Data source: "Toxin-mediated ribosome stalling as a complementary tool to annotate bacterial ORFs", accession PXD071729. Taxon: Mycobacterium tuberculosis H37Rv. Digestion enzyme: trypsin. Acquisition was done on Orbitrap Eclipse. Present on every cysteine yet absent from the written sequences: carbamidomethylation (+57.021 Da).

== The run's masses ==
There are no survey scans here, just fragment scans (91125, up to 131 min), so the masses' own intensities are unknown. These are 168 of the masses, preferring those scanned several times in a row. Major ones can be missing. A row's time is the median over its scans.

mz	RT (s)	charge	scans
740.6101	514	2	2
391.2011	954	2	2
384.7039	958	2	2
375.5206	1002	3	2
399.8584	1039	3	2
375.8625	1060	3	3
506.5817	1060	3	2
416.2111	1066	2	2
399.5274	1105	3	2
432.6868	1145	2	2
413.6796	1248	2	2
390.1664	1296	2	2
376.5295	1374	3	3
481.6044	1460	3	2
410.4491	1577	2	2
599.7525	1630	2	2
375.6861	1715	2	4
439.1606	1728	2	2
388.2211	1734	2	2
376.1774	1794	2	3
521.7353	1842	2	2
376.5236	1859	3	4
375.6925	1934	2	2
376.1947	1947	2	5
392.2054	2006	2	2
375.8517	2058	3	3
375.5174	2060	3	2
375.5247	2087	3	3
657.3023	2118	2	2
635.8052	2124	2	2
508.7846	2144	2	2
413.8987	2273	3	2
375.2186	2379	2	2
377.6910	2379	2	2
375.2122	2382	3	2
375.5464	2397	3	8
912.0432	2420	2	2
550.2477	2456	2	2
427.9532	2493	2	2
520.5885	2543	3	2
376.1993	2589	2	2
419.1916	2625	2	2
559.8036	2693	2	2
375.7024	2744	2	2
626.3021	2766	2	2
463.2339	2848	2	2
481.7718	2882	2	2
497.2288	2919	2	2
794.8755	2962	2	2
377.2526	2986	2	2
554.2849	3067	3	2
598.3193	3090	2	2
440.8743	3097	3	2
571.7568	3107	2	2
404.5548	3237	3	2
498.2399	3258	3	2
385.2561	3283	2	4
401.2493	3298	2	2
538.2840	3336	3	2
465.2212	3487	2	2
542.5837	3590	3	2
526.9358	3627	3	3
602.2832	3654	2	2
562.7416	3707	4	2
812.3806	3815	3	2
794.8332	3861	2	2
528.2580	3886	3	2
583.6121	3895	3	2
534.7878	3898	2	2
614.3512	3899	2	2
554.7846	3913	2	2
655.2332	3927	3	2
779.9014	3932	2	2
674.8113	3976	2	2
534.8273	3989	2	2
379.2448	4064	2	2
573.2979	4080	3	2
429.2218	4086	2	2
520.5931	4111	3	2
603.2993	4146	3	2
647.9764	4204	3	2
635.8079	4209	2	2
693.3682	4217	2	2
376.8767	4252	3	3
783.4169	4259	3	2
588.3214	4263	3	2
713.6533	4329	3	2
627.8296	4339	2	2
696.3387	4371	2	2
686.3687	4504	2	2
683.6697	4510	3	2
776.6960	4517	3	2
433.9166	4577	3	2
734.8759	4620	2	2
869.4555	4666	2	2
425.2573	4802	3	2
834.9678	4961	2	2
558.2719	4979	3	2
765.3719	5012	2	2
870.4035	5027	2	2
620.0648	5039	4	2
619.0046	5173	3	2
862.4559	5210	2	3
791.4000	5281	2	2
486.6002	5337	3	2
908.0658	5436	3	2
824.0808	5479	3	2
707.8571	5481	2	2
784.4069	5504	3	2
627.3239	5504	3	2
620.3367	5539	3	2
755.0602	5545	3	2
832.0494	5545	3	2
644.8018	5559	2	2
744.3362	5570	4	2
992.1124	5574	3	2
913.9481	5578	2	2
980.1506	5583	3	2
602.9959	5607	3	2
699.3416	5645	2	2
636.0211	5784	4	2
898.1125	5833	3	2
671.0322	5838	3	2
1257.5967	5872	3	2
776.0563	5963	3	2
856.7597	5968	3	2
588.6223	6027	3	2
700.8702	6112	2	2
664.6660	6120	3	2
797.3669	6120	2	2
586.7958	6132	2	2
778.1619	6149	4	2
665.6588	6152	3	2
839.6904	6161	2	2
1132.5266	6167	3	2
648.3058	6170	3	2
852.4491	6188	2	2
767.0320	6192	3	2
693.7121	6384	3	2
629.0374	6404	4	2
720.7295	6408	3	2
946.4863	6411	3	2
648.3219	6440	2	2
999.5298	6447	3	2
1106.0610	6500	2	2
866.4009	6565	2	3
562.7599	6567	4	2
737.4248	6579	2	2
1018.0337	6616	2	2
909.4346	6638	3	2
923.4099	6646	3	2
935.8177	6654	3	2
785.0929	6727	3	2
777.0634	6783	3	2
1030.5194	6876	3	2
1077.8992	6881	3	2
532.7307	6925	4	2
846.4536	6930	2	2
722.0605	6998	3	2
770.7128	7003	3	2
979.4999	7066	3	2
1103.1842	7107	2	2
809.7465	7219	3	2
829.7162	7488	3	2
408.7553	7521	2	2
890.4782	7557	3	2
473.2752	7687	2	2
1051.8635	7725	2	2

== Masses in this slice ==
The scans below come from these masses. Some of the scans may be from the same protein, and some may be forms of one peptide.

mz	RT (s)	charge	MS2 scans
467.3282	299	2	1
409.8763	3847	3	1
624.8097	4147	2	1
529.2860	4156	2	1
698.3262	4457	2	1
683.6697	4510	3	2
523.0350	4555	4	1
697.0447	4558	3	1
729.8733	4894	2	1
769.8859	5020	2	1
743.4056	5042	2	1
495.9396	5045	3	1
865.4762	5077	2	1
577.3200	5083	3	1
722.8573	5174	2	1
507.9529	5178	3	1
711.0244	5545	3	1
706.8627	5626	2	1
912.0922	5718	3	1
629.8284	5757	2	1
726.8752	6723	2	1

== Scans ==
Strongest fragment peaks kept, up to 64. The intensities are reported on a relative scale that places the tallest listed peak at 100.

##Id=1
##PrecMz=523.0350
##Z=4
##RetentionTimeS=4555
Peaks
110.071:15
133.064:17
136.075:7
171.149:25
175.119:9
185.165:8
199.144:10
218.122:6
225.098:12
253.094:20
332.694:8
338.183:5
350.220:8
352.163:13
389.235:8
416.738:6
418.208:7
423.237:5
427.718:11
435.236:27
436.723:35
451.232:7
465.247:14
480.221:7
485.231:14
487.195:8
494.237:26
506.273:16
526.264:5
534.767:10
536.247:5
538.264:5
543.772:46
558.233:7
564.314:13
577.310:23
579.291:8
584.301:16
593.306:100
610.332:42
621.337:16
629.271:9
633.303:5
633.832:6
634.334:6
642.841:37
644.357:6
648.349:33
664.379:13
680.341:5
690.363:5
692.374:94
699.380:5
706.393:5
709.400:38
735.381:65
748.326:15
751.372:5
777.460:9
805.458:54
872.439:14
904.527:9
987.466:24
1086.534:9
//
Top hit: LVHDVGALVVVDHSAAAPYR
Est. probability: 99%
From: Uncharacterized protein Rv3778c (Rv3778c, P9WQ67)
Peak annotations: 110.071 Imm-H | 136.075 Imm-Y | 171.149 internal VV-28 | 175.119 y(1) | 185.165 a(2) | 199.144 internal VV | 218.122 y(3)^2+ | 225.098 internal HS | 253.094 internal HD | 338.183 y(2) | 350.220 b(3) | 352.163 internal VHD | 418.208 y(3)-17 | 427.718 y(8)-18^2+ | 435.236 y(3) | 436.723 y(8)^2+ | 451.232 internal VHDV | 465.247 b(4) | 485.231 y(9)-18^2+ | 494.237 y(9)^2+ | 506.273 y(4) | 534.767 y(10)-18^2+ | 543.772 y(10)^2+ | 564.314 b(5) | 577.310 y(5) | 584.301 y(11)-18^2+ | 593.306 y(11)^2+ | 621.337 b(6) | 633.832 y(12)-18^2+ | 634.334 y(12)-18^2+ M+1 | 642.841 y(12)^2+ | 648.349 y(6) | 664.379 a(7) | 692.374 b(7) | 699.380 y(13)^2+ | 735.381 y(7) | 777.460 a(8) | 805.458 b(8) | 872.439 y(8) | 904.527 b(9) | 987.466 y(9) | 1086.534 y(10)
Looks chimeric with: GRIPADVIDAYHAAT (3+), giving 610.332 b(6) | 633.303 y(6) | 709.400 b(7) | 748.326 y(7)

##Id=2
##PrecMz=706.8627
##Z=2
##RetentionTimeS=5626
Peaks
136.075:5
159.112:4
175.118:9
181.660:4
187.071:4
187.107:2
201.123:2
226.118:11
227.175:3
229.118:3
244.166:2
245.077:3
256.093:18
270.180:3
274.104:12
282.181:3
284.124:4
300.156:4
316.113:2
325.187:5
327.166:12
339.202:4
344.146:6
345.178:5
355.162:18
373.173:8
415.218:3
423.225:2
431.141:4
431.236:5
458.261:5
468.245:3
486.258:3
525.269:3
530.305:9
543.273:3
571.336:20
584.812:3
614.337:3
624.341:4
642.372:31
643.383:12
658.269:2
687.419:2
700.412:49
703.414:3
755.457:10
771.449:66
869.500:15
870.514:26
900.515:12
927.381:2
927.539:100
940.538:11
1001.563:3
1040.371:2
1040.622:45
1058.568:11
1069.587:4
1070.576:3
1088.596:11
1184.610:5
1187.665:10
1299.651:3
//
Top hit: LDDEANIAPWLR
Est. probability: 99%
From: Uncharacterized protein Rv3778c (Rv3778c, P9WQ67)
Peak annotations: 175.118 y(1) | 201.123 a(2) | 229.118 b(2) | 344.146 b(3) | 571.336 y(4) | 642.372 y(5) | 658.269 b(6) | 755.457 y(6) | 869.500 y(7) | 940.538 y(8) | 1069.587 y(9) | 1184.610 y(10)
Looks chimeric with: ADSVLGVAGLVNAAR (2+), giving 187.071 b(2) | 274.104 b(3) | 373.173 b(4) | 431.236 y(4) | 486.258 b(5) | 530.305 y(5) | 700.412 y(7) | 771.449 y(8) | 870.514 y(9) | 927.539 y(10) | 1040.622 y(11)

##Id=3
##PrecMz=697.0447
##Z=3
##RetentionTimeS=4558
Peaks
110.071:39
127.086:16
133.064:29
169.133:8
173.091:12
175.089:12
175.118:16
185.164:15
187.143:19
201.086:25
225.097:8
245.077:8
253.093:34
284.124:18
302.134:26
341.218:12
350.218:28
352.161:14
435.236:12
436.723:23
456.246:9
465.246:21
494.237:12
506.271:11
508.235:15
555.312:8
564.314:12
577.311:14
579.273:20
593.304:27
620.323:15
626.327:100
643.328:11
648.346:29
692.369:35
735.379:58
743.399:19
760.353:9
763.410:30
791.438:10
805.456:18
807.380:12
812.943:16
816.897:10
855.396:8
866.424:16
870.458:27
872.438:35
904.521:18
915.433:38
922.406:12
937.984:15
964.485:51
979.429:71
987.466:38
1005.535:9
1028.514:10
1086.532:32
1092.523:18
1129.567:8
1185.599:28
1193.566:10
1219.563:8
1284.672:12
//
The same neutral mass as scan 1, in a different charge state and at about the same time. The peaks in common include that scan's y(6), y(7), y(8), y(8)^2+, y(9), y(9)^2+, y(10) and y(11)^2+.
Top hit: LVHDVGALVVVDHSAAAPYR
Est. probability: 99%
From: Uncharacterized protein Rv3778c (Rv3778c, P9WQ67)
Peak annotations: 110.071 Imm-H | 175.118 y(1) | 185.164 a(2) | 225.097 internal HS | 253.093 internal HD | 341.218 internal VGAL | 350.218 b(3) | 352.161 internal VHD | 435.236 y(3) | 436.723 y(8)^2+ | 465.246 b(4) | 494.237 y(9)^2+ | 506.271 y(4) | 564.314 b(5) | 577.311 y(5) | 593.304 y(11)^2+ | 626.327 y(18)^3+ | 648.346 y(6) | 692.369 b(7) | 735.379 y(7) | 763.410 y(15)^2+ | 805.456 b(8) | 812.943 y(16)^2+ | 870.458 y(17)^2+ | 872.438 y(8) | 904.521 b(9) | 987.466 y(9) | 1086.532 y(10) | 1185.599 y(11) | 1284.672 y(12)

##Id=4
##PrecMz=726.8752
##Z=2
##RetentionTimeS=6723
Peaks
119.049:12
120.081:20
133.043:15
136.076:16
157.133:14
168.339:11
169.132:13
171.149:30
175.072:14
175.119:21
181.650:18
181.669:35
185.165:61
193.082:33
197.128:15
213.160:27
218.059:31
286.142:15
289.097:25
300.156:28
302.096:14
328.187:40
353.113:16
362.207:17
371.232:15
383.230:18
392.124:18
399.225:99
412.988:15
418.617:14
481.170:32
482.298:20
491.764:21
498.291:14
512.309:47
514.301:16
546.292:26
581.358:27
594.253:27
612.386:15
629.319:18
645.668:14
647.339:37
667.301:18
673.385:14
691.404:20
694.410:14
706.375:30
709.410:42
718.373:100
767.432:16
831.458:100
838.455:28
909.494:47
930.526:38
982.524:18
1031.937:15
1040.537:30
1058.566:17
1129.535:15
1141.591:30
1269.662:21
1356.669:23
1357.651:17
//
Top hit: IVDAIVTFLAGCSS
Est. probability: 99%
From: Coenzyme A biosynthesis bifunctional protein CoaBC (coaBC, P9WNZ1)
Peak annotations: 120.081 Imm-F | 133.043 Imm-C(cam) | 175.072 y(2)-18 | 185.165 a(2) | 193.082 y(2) | 213.160 b(2) | 286.142 internal VDA | 289.097 internal AGC | 300.156 internal DAI | 328.187 b(3) | 353.113 y(3) | 362.207 internal TFL | 371.232 a(4) | 392.124 y(4)-18 | 399.225 b(4) | 481.170 y(5) | 512.309 b(5) | 594.253 y(6) | 694.410 b(7)-18
Looks chimeric with: VVPVSVVVTGADGAVIATLEER (3+), giving 175.119 y(1) | 482.298 b(5) | 546.292 y(4) | 647.339 y(5) | 718.373 y(6) | 831.458 y(7) | 930.526 y(8)

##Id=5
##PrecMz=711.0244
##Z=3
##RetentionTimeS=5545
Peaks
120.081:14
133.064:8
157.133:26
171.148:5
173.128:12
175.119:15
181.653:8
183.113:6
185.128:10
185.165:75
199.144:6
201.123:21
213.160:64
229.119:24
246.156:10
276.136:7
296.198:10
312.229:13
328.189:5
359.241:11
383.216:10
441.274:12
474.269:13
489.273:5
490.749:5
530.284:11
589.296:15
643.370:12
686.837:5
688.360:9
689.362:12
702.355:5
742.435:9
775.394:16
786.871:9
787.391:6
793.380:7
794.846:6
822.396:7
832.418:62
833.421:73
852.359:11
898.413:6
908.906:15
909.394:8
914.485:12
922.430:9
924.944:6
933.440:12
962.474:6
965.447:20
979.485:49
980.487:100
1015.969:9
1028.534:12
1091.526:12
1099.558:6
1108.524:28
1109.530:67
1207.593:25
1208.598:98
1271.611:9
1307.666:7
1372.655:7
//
Top hit: AIVGFAAETGDANGDVLFHAR
Est. probability: 99%
From: Coenzyme A biosynthesis bifunctional protein CoaBC (coaBC, P9WNZ1)
Peak annotations: 120.081 Imm-F | 157.133 a(2) | 175.119 y(1) | 185.128 b(2) | 246.156 y(2) | 383.216 y(3) | 530.284 y(4) | 643.370 y(5) | 686.837 y(13)^2+ | 742.435 y(6) | 786.871 y(15)^2+ | 822.396 y(16)^2+ | 914.485 y(8) | 965.447 y(19)-17^2+ | 1028.534 y(9) | 1099.558 y(10) | 1271.611 y(12) | 1372.655 y(13)
Looks chimeric with: IVVEFGSVDDLAR (2+), giving 213.160 b(2) | 312.229 b(3) | 359.241 y(3) | 441.274 b(4) | 474.269 y(4) | 589.296 y(5) | 688.360 y(6) | 775.394 y(7) | 832.418 y(8) | 979.485 y(9) | 1108.524 y(10) | 1207.593 y(11)

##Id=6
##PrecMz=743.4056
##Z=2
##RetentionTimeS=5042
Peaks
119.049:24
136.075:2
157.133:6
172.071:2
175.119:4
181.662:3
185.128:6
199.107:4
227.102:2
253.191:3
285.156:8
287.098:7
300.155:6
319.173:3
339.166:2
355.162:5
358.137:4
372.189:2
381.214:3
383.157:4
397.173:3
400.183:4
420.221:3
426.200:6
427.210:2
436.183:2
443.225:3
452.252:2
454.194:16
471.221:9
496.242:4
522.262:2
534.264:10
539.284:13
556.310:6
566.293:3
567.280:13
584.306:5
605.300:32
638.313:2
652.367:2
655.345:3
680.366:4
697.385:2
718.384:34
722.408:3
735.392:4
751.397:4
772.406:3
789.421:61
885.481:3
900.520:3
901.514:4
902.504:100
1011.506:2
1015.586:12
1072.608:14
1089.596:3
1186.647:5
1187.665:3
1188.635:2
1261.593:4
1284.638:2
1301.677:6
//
Top hit: LADNGILAIANTGSR
Est. probability: 99%
From: Uncharacterized protein Rv3778c (Rv3778c, P9WQ67)
Peak annotations: 157.133 a(2) | 172.071 internal NG | 175.119 y(1) | 185.128 b(2) | 285.156 internal NGI | 287.098 internal DNG | 300.155 b(3) | 319.173 y(3) | 358.137 internal ADNG | 397.173 b(4)-17 | 400.183 internal DNGI | 420.221 y(4) | 443.225 a(5) | 454.194 b(5)-17 | 471.221 b(5) | 534.264 y(5) | 556.310 a(6) | 566.293 b(6)-18 | 567.280 b(6)-17 | 584.306 b(6) | 605.300 y(6) | 680.366 b(7)-17 | 697.385 b(7) | 718.384 y(7) | 751.397 b(8)-17 | 772.406 y(8)-17 | 789.421 y(8) | 885.481 y(9)-17 | 902.504 y(9) | 1015.586 y(10) | 1072.608 y(11) | 1186.647 y(12) | 1284.638 y(13)-17 | 1301.677 y(13)

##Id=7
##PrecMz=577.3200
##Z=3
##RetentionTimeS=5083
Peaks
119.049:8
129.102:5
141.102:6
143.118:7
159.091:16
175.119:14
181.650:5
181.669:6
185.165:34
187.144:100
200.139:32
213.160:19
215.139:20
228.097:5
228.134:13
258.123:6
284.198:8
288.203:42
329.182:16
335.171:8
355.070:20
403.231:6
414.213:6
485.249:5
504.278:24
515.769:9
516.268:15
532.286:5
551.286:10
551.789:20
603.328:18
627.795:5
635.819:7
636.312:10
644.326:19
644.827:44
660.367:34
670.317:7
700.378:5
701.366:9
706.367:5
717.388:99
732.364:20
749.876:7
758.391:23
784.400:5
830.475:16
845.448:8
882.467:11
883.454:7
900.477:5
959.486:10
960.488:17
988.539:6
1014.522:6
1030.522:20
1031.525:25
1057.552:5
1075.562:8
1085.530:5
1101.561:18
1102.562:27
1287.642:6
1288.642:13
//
Top hit: LVAVNSASGTLGGVTDLR
Est. probability: 99%
From: Uncharacterized protein Rv3778c (Rv3778c, P9WQ67)
Peak annotations: 175.119 y(1) | 185.165 a(2) | 213.160 b(2) | 228.134 internal LGG | 284.198 b(3) | 288.203 y(2) | 403.231 y(3) | 504.278 y(4) | 660.367 y(6) | 717.388 y(7) | 830.475 y(8) | 882.467 b(10)-18 | 883.454 b(10)-17 | 900.477 b(10) | 988.539 y(10) | 1057.552 y(11)-18 | 1075.562 y(11)
Looks chimeric with: TLNIWAANLEANKDR (3+), giving 215.139 b(2) | 329.182 b(3) | 532.286 y(4) | 732.364 y(6) | 845.448 y(7) | 959.486 y(8) | 1030.522 y(9) | 1101.561 y(10) | 1287.642 y(11)

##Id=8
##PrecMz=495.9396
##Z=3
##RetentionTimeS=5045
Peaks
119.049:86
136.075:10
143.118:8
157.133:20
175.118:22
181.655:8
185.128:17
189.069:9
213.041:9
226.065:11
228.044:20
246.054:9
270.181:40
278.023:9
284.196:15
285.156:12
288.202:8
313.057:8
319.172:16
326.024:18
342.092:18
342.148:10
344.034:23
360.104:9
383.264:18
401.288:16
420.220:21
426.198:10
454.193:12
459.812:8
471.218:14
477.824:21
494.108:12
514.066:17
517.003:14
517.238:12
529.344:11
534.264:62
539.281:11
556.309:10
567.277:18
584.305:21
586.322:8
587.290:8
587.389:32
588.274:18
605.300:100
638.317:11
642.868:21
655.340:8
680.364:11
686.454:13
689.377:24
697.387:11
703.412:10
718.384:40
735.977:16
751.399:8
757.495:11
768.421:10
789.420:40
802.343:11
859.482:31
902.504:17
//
The same neutral mass as scan 6, at another charge and at about the same time. Recurring here: that scan's y(1), y(3), y(4), y(5), y(6), y(7), y(8) and y(9).
Top hit: LADNGILAIANTGSR
Est. probability: 99%
From: Uncharacterized protein Rv3778c (Rv3778c, P9WQ67)
Peak annotations: 157.133 a(2) | 175.118 y(1) | 185.128 b(2) | 284.196 internal GIL | 285.156 internal NGI | 319.172 y(3) | 420.220 y(4) | 454.193 b(5)-17 | 471.218 b(5) | 517.238 y(5)-17 | 534.264 y(5) | 556.309 a(6) | 567.277 b(6)-17 | 584.305 b(6) | 587.290 y(6)-18 | 588.274 y(6)-17 | 605.300 y(6) | 680.364 b(7)-17 | 697.387 b(7) | 718.384 y(7) | 751.399 b(8)-17 | 768.421 b(8) | 789.420 y(8) | 902.504 y(9)

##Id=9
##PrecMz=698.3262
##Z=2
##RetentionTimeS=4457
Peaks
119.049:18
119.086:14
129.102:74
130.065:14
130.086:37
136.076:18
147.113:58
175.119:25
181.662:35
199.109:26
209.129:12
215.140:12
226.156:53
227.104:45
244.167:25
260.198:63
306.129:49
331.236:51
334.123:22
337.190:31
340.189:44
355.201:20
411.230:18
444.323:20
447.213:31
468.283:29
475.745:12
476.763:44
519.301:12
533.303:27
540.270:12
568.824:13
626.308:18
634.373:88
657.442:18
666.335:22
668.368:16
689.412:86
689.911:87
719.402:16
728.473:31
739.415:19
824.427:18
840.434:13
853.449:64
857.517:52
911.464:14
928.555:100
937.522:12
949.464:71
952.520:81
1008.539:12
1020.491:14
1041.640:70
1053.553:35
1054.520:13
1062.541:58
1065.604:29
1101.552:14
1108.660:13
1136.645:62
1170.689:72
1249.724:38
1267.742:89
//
Top hit: M[+15.9949]WIDDSSADVIK
Est. probability: 90%
From: Uncharacterized protein (A4S10_01220, A0A0E8NL02)
Peak annotations: 129.102 y(1)-18 | 130.086 y(1)-17 | 147.113 y(1) | 260.198 y(2) | 306.129 a(2) | 334.123 b(2) | 447.213 b(3) | 666.335 prec-64^2+ | 719.402 y(7) | 949.464 y(9) | 1062.541 y(10)
Looks chimeric with: KPEIAEANVLALK (2+), giving 226.156 b(2) | 331.236 y(3) | 355.201 b(3) | 444.323 y(4) | 468.283 b(4) | 668.368 b(6) | 728.473 y(7) | 853.449 b(8) | 857.517 y(8) | 928.555 y(9) | 952.520 b(9) | 1041.640 y(10) | 1065.604 b(10) | 1136.645 b(11) | 1170.689 y(11) | 1249.724 b(12) | 1267.742 y(12)

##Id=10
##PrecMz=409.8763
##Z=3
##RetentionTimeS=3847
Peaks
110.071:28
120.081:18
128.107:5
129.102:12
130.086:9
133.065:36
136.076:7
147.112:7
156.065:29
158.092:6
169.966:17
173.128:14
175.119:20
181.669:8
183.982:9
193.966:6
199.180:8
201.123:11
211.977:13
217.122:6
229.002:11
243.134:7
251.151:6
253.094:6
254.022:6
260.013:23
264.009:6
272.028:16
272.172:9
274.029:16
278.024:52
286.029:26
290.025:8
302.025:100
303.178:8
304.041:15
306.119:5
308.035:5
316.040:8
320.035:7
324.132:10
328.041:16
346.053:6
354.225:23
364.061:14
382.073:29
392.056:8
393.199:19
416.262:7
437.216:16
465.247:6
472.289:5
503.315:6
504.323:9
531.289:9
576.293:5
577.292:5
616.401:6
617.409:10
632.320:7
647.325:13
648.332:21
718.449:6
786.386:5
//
Top hit: HDALPYDLAGR
Est. probability: 90%
From: Coenzyme A biosynthesis bifunctional protein CoaBC (coaBC, P9WNZ1)
Peak annotations: 110.071 Imm-H | 136.076 Imm-Y | 158.092 y(1)-17 | 175.119 y(1) | 253.094 b(2) | 303.178 y(3) | 306.119 b(3)-18 | 324.132 b(3) | 416.262 y(4) | 437.216 b(4) | 531.289 y(5)

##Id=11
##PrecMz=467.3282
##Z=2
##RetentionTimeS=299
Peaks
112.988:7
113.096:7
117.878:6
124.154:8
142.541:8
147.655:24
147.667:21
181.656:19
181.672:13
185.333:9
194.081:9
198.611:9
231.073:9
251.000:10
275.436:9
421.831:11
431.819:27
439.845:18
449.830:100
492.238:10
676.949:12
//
Top hit: not identified

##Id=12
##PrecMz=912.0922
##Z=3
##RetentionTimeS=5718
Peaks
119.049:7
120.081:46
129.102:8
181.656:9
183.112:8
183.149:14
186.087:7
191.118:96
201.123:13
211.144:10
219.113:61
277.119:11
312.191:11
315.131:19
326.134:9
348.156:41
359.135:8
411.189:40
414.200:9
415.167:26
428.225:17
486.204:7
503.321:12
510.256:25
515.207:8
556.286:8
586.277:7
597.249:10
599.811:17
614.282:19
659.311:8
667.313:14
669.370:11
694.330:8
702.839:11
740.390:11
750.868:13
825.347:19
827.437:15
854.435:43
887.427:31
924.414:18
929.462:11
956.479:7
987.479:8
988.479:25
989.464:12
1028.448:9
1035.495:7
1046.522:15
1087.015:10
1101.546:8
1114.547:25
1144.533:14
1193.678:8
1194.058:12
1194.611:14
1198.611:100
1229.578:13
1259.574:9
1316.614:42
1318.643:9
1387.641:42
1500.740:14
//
Top hit: AFEVDSNDGWLLASDGTESALQHGSK
Est. probability: 99%
From: Coenzyme A biosynthesis bifunctional protein CoaBC (coaBC, P9WNZ1)
Peak annotations: 120.081 Imm-F | 129.102 y(1)-18 | 191.118 a(2) | 219.113 b(2) | 277.119 internal FE | 348.156 b(3) | 359.135 internal DGW | 428.225 y(4) | 556.286 y(5) | 669.370 y(6) | 694.330 y(14)^2+ | 750.868 y(15)^2+ | 827.437 y(8) | 956.479 y(9) | 1087.015 y(21)^2+ | 1114.547 y(11) | 1144.533 y(22)^2+ | 1194.058 y(23)^2+ | 1229.578 y(12) | 1316.614 y(13) | 1387.641 y(14) | 1500.740 y(15)

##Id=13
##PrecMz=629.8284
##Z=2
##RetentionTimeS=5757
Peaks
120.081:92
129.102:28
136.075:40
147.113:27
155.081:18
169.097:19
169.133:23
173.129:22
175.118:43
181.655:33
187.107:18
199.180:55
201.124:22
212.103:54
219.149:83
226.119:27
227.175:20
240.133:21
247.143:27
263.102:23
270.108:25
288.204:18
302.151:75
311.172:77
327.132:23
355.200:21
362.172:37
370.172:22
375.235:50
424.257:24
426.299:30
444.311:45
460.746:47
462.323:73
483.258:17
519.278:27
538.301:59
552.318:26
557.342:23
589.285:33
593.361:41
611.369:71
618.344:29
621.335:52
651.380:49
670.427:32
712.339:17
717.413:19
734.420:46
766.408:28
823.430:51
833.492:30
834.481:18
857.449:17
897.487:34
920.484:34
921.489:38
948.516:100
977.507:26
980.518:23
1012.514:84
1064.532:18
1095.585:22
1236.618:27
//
Top hit: VFDYLM[+15.9949]VSLR
Est. probability: 99%
From: Uncharacterized protein Rv3778c (Rv3778c, P9WQ67)
Peak annotations: 120.081 Imm-F | 136.075 Imm-Y | 175.118 y(1) | 219.149 a(2) | 247.143 b(2) | 288.204 y(2) | 311.172 y(5)^2+ | 362.172 b(3) | 375.235 y(3) | 557.342 y(5)-64 | 621.335 y(5) | 670.427 y(6)-64 | 734.420 y(6) | 833.492 y(7)-64 | 897.487 y(7) | 948.516 y(8)-64 | 1012.514 y(8) | 1095.585 y(9)-64
Looks chimeric with: ILPNVITASGPGDLYTVR (3+), giving 227.175 b(2) | 538.301 y(4) | 651.380 y(5) | 766.408 y(6) | 823.430 y(7) | 920.484 y(8) | 977.507 y(9) | 1064.532 y(10) | 1236.618 y(12)

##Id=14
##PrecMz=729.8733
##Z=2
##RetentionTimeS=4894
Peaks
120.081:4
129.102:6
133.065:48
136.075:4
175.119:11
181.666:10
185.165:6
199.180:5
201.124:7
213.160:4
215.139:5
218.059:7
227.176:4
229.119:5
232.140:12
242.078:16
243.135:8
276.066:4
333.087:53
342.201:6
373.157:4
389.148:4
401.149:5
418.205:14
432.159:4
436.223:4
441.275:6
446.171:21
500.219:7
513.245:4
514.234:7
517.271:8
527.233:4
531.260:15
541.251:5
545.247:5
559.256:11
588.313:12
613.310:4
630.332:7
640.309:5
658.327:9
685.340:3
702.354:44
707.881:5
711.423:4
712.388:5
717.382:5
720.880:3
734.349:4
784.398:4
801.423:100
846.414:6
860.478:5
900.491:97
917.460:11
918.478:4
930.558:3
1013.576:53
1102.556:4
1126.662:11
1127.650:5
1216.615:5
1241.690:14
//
Top hit: GCDLLVVNAVGEGR
Est. probability: 99%
From: Coenzyme A biosynthesis bifunctional protein CoaBC (coaBC, P9WNZ1)
Peak annotations: 175.119 y(1) | 185.165 internal LV-28 | 199.180 internal LL-28 | 201.124 internal DL-28 | 213.160 internal LV | 218.059 b(2) | 227.176 internal LL | 229.119 internal DL | 232.140 y(2) | 276.066 internal CD | 333.087 b(3) | 342.201 internal DLL | 389.148 internal CDL | 418.205 y(4) | 441.275 internal DLLV | 446.171 b(4) | 517.271 y(5) | 531.260 a(5) | 559.256 b(5) | 588.313 y(6) | 630.332 a(6) | 640.309 b(6)-18 | 658.327 b(6) | 702.354 y(7) | 784.398 y(8)-17 | 801.423 y(8) | 900.491 y(9) | 1013.576 y(10) | 1126.662 y(11) | 1241.690 y(12)

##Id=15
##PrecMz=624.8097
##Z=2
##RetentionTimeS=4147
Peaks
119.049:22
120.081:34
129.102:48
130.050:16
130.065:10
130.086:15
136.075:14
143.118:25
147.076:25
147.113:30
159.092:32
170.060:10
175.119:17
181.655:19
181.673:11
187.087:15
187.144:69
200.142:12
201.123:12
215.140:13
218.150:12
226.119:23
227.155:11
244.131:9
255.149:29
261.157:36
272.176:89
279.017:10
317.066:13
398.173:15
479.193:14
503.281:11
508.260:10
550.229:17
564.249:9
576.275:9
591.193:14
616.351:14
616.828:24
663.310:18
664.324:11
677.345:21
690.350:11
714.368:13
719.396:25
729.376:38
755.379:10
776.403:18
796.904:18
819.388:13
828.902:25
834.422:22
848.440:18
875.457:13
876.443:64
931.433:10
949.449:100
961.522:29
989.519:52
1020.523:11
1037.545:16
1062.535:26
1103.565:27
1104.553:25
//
Compared with scan 9, the neutral mass is about 147.03 Da lighter. Shared peaks include that scan's y(1), y(7), y(9) and y(10).
Top hit: WIDDSSADVIK
Est. probability: 99%
From: Uncharacterized protein (A4S10_01220, A0A0E8NL02)
Peak annotations: 129.102 y(1)-18 | 130.086 y(1)-17 | 147.113 y(1) | 159.092 Imm-W | 272.176 a(2) | 719.396 y(7) | 834.422 y(8) | 931.433 y(9)-18 | 949.449 y(9) | 1062.535 y(10)
Looks chimeric with: RLQEMAFLNK (2+), giving 261.157 y(2) | 729.376 b(6) | 876.443 b(7) | 989.519 b(8) | 1103.565 b(9)

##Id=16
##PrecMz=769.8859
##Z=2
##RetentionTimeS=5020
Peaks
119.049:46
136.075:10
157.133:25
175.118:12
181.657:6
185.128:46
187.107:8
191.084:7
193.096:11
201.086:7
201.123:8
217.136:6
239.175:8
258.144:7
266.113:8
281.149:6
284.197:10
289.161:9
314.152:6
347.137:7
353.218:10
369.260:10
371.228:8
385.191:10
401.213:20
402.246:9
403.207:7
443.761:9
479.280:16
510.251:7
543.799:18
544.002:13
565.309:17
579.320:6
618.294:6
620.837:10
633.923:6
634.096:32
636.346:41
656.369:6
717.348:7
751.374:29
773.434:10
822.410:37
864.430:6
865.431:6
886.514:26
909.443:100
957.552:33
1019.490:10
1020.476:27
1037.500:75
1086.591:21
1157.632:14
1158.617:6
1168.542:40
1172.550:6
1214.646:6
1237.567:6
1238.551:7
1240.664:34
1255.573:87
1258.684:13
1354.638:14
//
Top hit: LAVSMQSADAYLNR
Est. probability: 99%
From: Uncharacterized protein Rv3778c (Rv3778c, P9WQ67)
Peak annotations: 136.075 Imm-Y | 157.133 a(2) | 175.118 y(1) | 185.128 b(2) | 187.107 internal VS | 258.144 internal AVS | 284.197 b(3) | 289.161 y(2) | 347.137 internal SMQ | 353.218 b(4)-18 | 371.228 b(4) | 402.246 y(3) | 510.251 y(9)-18^2+ | 565.309 y(4) | 636.346 y(5) | 751.374 y(6) | 822.410 y(7) | 909.443 y(8) | 1019.490 y(9)-18 | 1020.476 y(9)-17 | 1037.500 y(9) | 1168.542 y(10) | 1237.567 y(11)-18 | 1238.551 y(11)-17 | 1255.573 y(11) | 1354.638 y(12)

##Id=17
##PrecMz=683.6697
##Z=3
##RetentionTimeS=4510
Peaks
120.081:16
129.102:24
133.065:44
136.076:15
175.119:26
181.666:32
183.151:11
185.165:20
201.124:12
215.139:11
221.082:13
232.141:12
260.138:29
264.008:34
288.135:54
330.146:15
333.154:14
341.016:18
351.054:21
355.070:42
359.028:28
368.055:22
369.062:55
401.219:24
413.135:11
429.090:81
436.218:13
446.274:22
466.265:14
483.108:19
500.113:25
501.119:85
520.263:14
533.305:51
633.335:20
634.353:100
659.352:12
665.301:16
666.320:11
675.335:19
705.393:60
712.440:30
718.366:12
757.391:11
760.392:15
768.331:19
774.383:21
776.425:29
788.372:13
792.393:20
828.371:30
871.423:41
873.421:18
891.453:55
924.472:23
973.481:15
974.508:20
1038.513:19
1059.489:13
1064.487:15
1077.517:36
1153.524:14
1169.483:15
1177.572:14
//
Top hit: KTGDTVADFELPDQTGTPR via the M+1 peak
Est. probability: 90%
From: Putative peroxiredoxin Rv1608c (bcpB, P9WID9)
Peak annotations: 120.081 Imm-F | 175.119 y(1) | 436.218 y(8)^2+ | 659.352 y(6) | 774.383 y(7) | 788.372 b(8) | 871.423 y(8) | 1064.487 b(10) | 1177.572 b(11)

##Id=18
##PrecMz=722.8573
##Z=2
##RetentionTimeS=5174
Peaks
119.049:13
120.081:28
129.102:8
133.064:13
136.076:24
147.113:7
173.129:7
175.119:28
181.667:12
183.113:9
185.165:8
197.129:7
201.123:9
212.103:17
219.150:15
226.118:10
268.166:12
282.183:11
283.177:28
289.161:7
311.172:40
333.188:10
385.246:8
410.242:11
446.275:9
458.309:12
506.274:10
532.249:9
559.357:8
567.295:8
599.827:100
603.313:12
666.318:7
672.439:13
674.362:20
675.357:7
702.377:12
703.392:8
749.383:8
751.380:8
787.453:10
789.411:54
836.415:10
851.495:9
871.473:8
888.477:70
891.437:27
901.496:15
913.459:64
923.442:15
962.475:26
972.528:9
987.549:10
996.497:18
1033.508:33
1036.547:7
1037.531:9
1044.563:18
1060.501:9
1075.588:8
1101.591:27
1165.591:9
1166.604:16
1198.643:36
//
Top hit: LDDEANIAPW[+31.9898]LR
Est. probability: 40%
Alternatives: none of these (60%)
From: Uncharacterized protein Rv3778c (Rv3778c, P9WQ67), if the peptide is right
Peak annotations: 175.119 y(1) | 201.123 a(2) | 506.274 y(3) | 666.318 y(11)^2+ | 674.362 y(5) | 787.453 y(6) | 901.496 y(7) | 972.528 y(8) | 1101.591 y(9)

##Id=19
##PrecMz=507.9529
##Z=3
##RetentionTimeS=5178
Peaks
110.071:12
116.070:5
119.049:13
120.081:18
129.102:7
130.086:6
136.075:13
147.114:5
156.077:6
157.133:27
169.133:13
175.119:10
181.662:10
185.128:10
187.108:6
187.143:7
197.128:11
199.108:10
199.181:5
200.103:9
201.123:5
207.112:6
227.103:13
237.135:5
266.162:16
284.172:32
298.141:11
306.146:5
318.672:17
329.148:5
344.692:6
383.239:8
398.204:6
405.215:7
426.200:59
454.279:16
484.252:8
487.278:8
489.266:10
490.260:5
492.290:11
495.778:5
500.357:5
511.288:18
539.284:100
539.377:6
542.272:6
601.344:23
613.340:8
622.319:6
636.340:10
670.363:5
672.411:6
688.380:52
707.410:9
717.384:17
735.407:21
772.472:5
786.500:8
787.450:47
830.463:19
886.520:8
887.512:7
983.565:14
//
Top hit: PEAQIPVVSFAVHK
Est. probability: 99%
From: Uncharacterized protein Rv3778c (Rv3778c, P9WQ67)
Peak annotations: 110.071 Imm-H | 120.081 Imm-F | 129.102 y(1)-18 | 130.086 y(1)-17 | 147.114 y(1) | 169.133 internal PV-28 | 187.108 internal VS | 197.128 internal PV | 199.108 a(2) | 200.103 internal AQ | 227.103 b(2) | 237.135 internal VH | 266.162 y(2)-18 | 284.172 y(2) | 298.141 b(3) | 306.146 internal SFA | 329.148 internal EAQ | 344.692 y(6)^2+ | 383.239 y(3) | 398.204 a(4) | 405.215 internal VSFA | 426.200 b(4) | 454.279 y(4) | 492.290 y(9)^2+ | 511.288 a(5) | 539.284 b(5) | 601.344 y(5) | 636.340 b(6) | 670.363 y(6)-18 | 688.380 y(6) | 707.410 a(7) | 735.407 b(7) | 787.450 y(7) | 886.520 y(8) | 983.565 y(9)

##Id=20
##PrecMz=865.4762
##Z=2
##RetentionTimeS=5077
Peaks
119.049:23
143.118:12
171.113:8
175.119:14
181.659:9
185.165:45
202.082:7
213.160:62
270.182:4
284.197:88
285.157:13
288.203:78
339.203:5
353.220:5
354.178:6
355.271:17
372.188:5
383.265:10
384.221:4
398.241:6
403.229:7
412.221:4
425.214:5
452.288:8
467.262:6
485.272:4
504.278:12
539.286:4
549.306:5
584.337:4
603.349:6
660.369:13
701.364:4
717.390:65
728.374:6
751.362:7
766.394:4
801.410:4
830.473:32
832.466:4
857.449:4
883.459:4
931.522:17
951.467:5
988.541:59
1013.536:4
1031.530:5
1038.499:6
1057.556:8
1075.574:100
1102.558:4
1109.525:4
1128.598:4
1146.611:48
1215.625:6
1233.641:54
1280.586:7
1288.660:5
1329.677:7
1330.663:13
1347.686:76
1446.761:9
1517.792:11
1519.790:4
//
The same neutral mass as scan 7, in a different charge state and at about the same time. The peaks in common include scan 7's y(2), y(3), y(4), y(6), y(7), y(8), y(10) and y(11).
Top hit: LVAVNSASGTLGGVTDLR
Est. probability: 99%
From: Uncharacterized protein Rv3778c (Rv3778c, P9WQ67)
Peak annotations: 143.118 internal VA-28 | 171.113 internal VA | 175.119 y(1) | 185.165 a(2) | 202.082 internal NS | 213.160 b(2) | 270.182 internal VAV | 284.197 b(3) | 285.157 internal AVN | 288.203 y(2) | 355.271 a(4) | 372.188 internal AVNS | 383.265 b(4) | 403.229 y(3) | 504.278 y(4) | 584.337 b(6) | 603.349 y(5) | 660.369 y(6) | 717.390 y(7) | 830.473 y(8) | 883.459 b(10)-17 | 931.522 y(9) | 988.541 y(10) | 1057.556 y(11)-18 | 1075.574 y(11) | 1128.598 y(12)-18 | 1146.611 y(12) | 1215.625 y(13)-18 | 1233.641 y(13) | 1329.677 y(14)-18 | 1330.663 y(14)-17 | 1347.686 y(14) | 1446.761 y(15) | 1517.792 y(16)

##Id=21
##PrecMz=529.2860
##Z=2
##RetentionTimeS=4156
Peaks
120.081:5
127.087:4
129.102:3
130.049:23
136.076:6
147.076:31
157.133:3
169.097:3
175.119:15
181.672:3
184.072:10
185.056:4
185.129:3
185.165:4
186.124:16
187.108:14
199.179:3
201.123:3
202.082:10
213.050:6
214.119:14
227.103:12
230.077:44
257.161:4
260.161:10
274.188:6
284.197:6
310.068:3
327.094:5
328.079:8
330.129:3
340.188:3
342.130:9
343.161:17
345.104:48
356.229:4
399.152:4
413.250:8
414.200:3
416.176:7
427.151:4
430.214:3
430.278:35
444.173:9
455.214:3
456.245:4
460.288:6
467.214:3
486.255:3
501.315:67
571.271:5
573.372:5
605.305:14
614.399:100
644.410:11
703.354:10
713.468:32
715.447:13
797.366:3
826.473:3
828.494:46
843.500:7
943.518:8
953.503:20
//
Top hit: NDDVLAGVVR
Est. probability: 99%
From: Coenzyme A biosynthesis bifunctional protein CoaBC (coaBC, P9WNZ1)
Peak annotations: 157.133 internal LA-28 | 175.119 y(1) | 185.129 internal LA | 202.082 a(2) | 213.050 b(2)-17 | 230.077 b(2) | 257.161 y(2)-17 | 274.188 y(2) | 284.197 internal VLA | 327.094 b(3)-18 | 328.079 b(3)-17 | 330.129 internal DDV | 345.104 b(3) | 356.229 y(3)-17 | 413.250 y(4)-17 | 416.176 a(4) | 427.151 b(4)-17 | 430.278 y(4) | 444.173 b(4) | 501.315 y(5) | 614.399 y(6) | 713.468 y(7) | 828.494 y(8) | 943.518 y(9)

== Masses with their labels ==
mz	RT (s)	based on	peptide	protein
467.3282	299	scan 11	no label	-
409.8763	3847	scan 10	HDALPYDLAGR	coaBC
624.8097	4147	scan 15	WIDDSSADVIK	Uncharacterized protein (A0A0E8NL02)
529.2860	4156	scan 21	NDDVLAGVVR	coaBC
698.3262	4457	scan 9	M[+15.9949]WIDDSSADVIK	Uncharacterized protein (A0A0E8NL02)
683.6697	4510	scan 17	KTGDTVADFELPDQTGTPR via the M+1 peak	bcpB
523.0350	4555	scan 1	LVHDVGALVVVDHSAAAPYR	Rv3778c
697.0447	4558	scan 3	LVHDVGALVVVDHSAAAPYR	Rv3778c
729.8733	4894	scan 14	GCDLLVVNAVGEGR	coaBC
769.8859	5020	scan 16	LAVSMQSADAYLNR	Rv3778c
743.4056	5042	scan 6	LADNGILAIANTGSR	Rv3778c
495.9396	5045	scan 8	LADNGILAIANTGSR	Rv3778c
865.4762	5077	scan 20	LVAVNSASGTLGGVTDLR	Rv3778c
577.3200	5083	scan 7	LVAVNSASGTLGGVTDLR	Rv3778c
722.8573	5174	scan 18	LDDEANIAPW[+31.9898]LR (only a guess)	Rv3778c, if the peptide is right
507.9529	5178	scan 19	PEAQIPVVSFAVHK	Rv3778c
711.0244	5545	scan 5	AIVGFAAETGDANGDVLFHAR	coaBC
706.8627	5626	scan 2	LDDEANIAPWLR	Rv3778c
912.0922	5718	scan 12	AFEVDSNDGWLLASDGTESALQHGSK	coaBC
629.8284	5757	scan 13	VFDYLM[+15.9949]VSLR	Rv3778c
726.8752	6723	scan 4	IVDAIVTFLAGCSS	coaBC

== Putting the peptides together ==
- Scans 1, 2, 3, 6, 7, 8, 13, 16, 19 and 20: 7 peptides of Uncharacterized protein Rv3778c (Rv3778c, P9WQ67). These scans cover residues 113-124, 160-177, 182-201, 289-312, 323-336 and 346-360 of its 398 residues. Scan 18 may belong here too.
- Scans 4, 5, 10, 12, 14 and 21: 6 peptides of Coenzyme A biosynthesis bifunctional protein CoaBC (coaBC, P9WNZ1). These scans cover residues 184-194, 311-320, 332-352, 359-398 and 405-418 of its 418 residues.
- Scans 9 and 15: 2 peptides of Uncharacterized protein (A4S10_01220, A0A0E8NL02). These scans cover residues 1-12 of its 43 residues.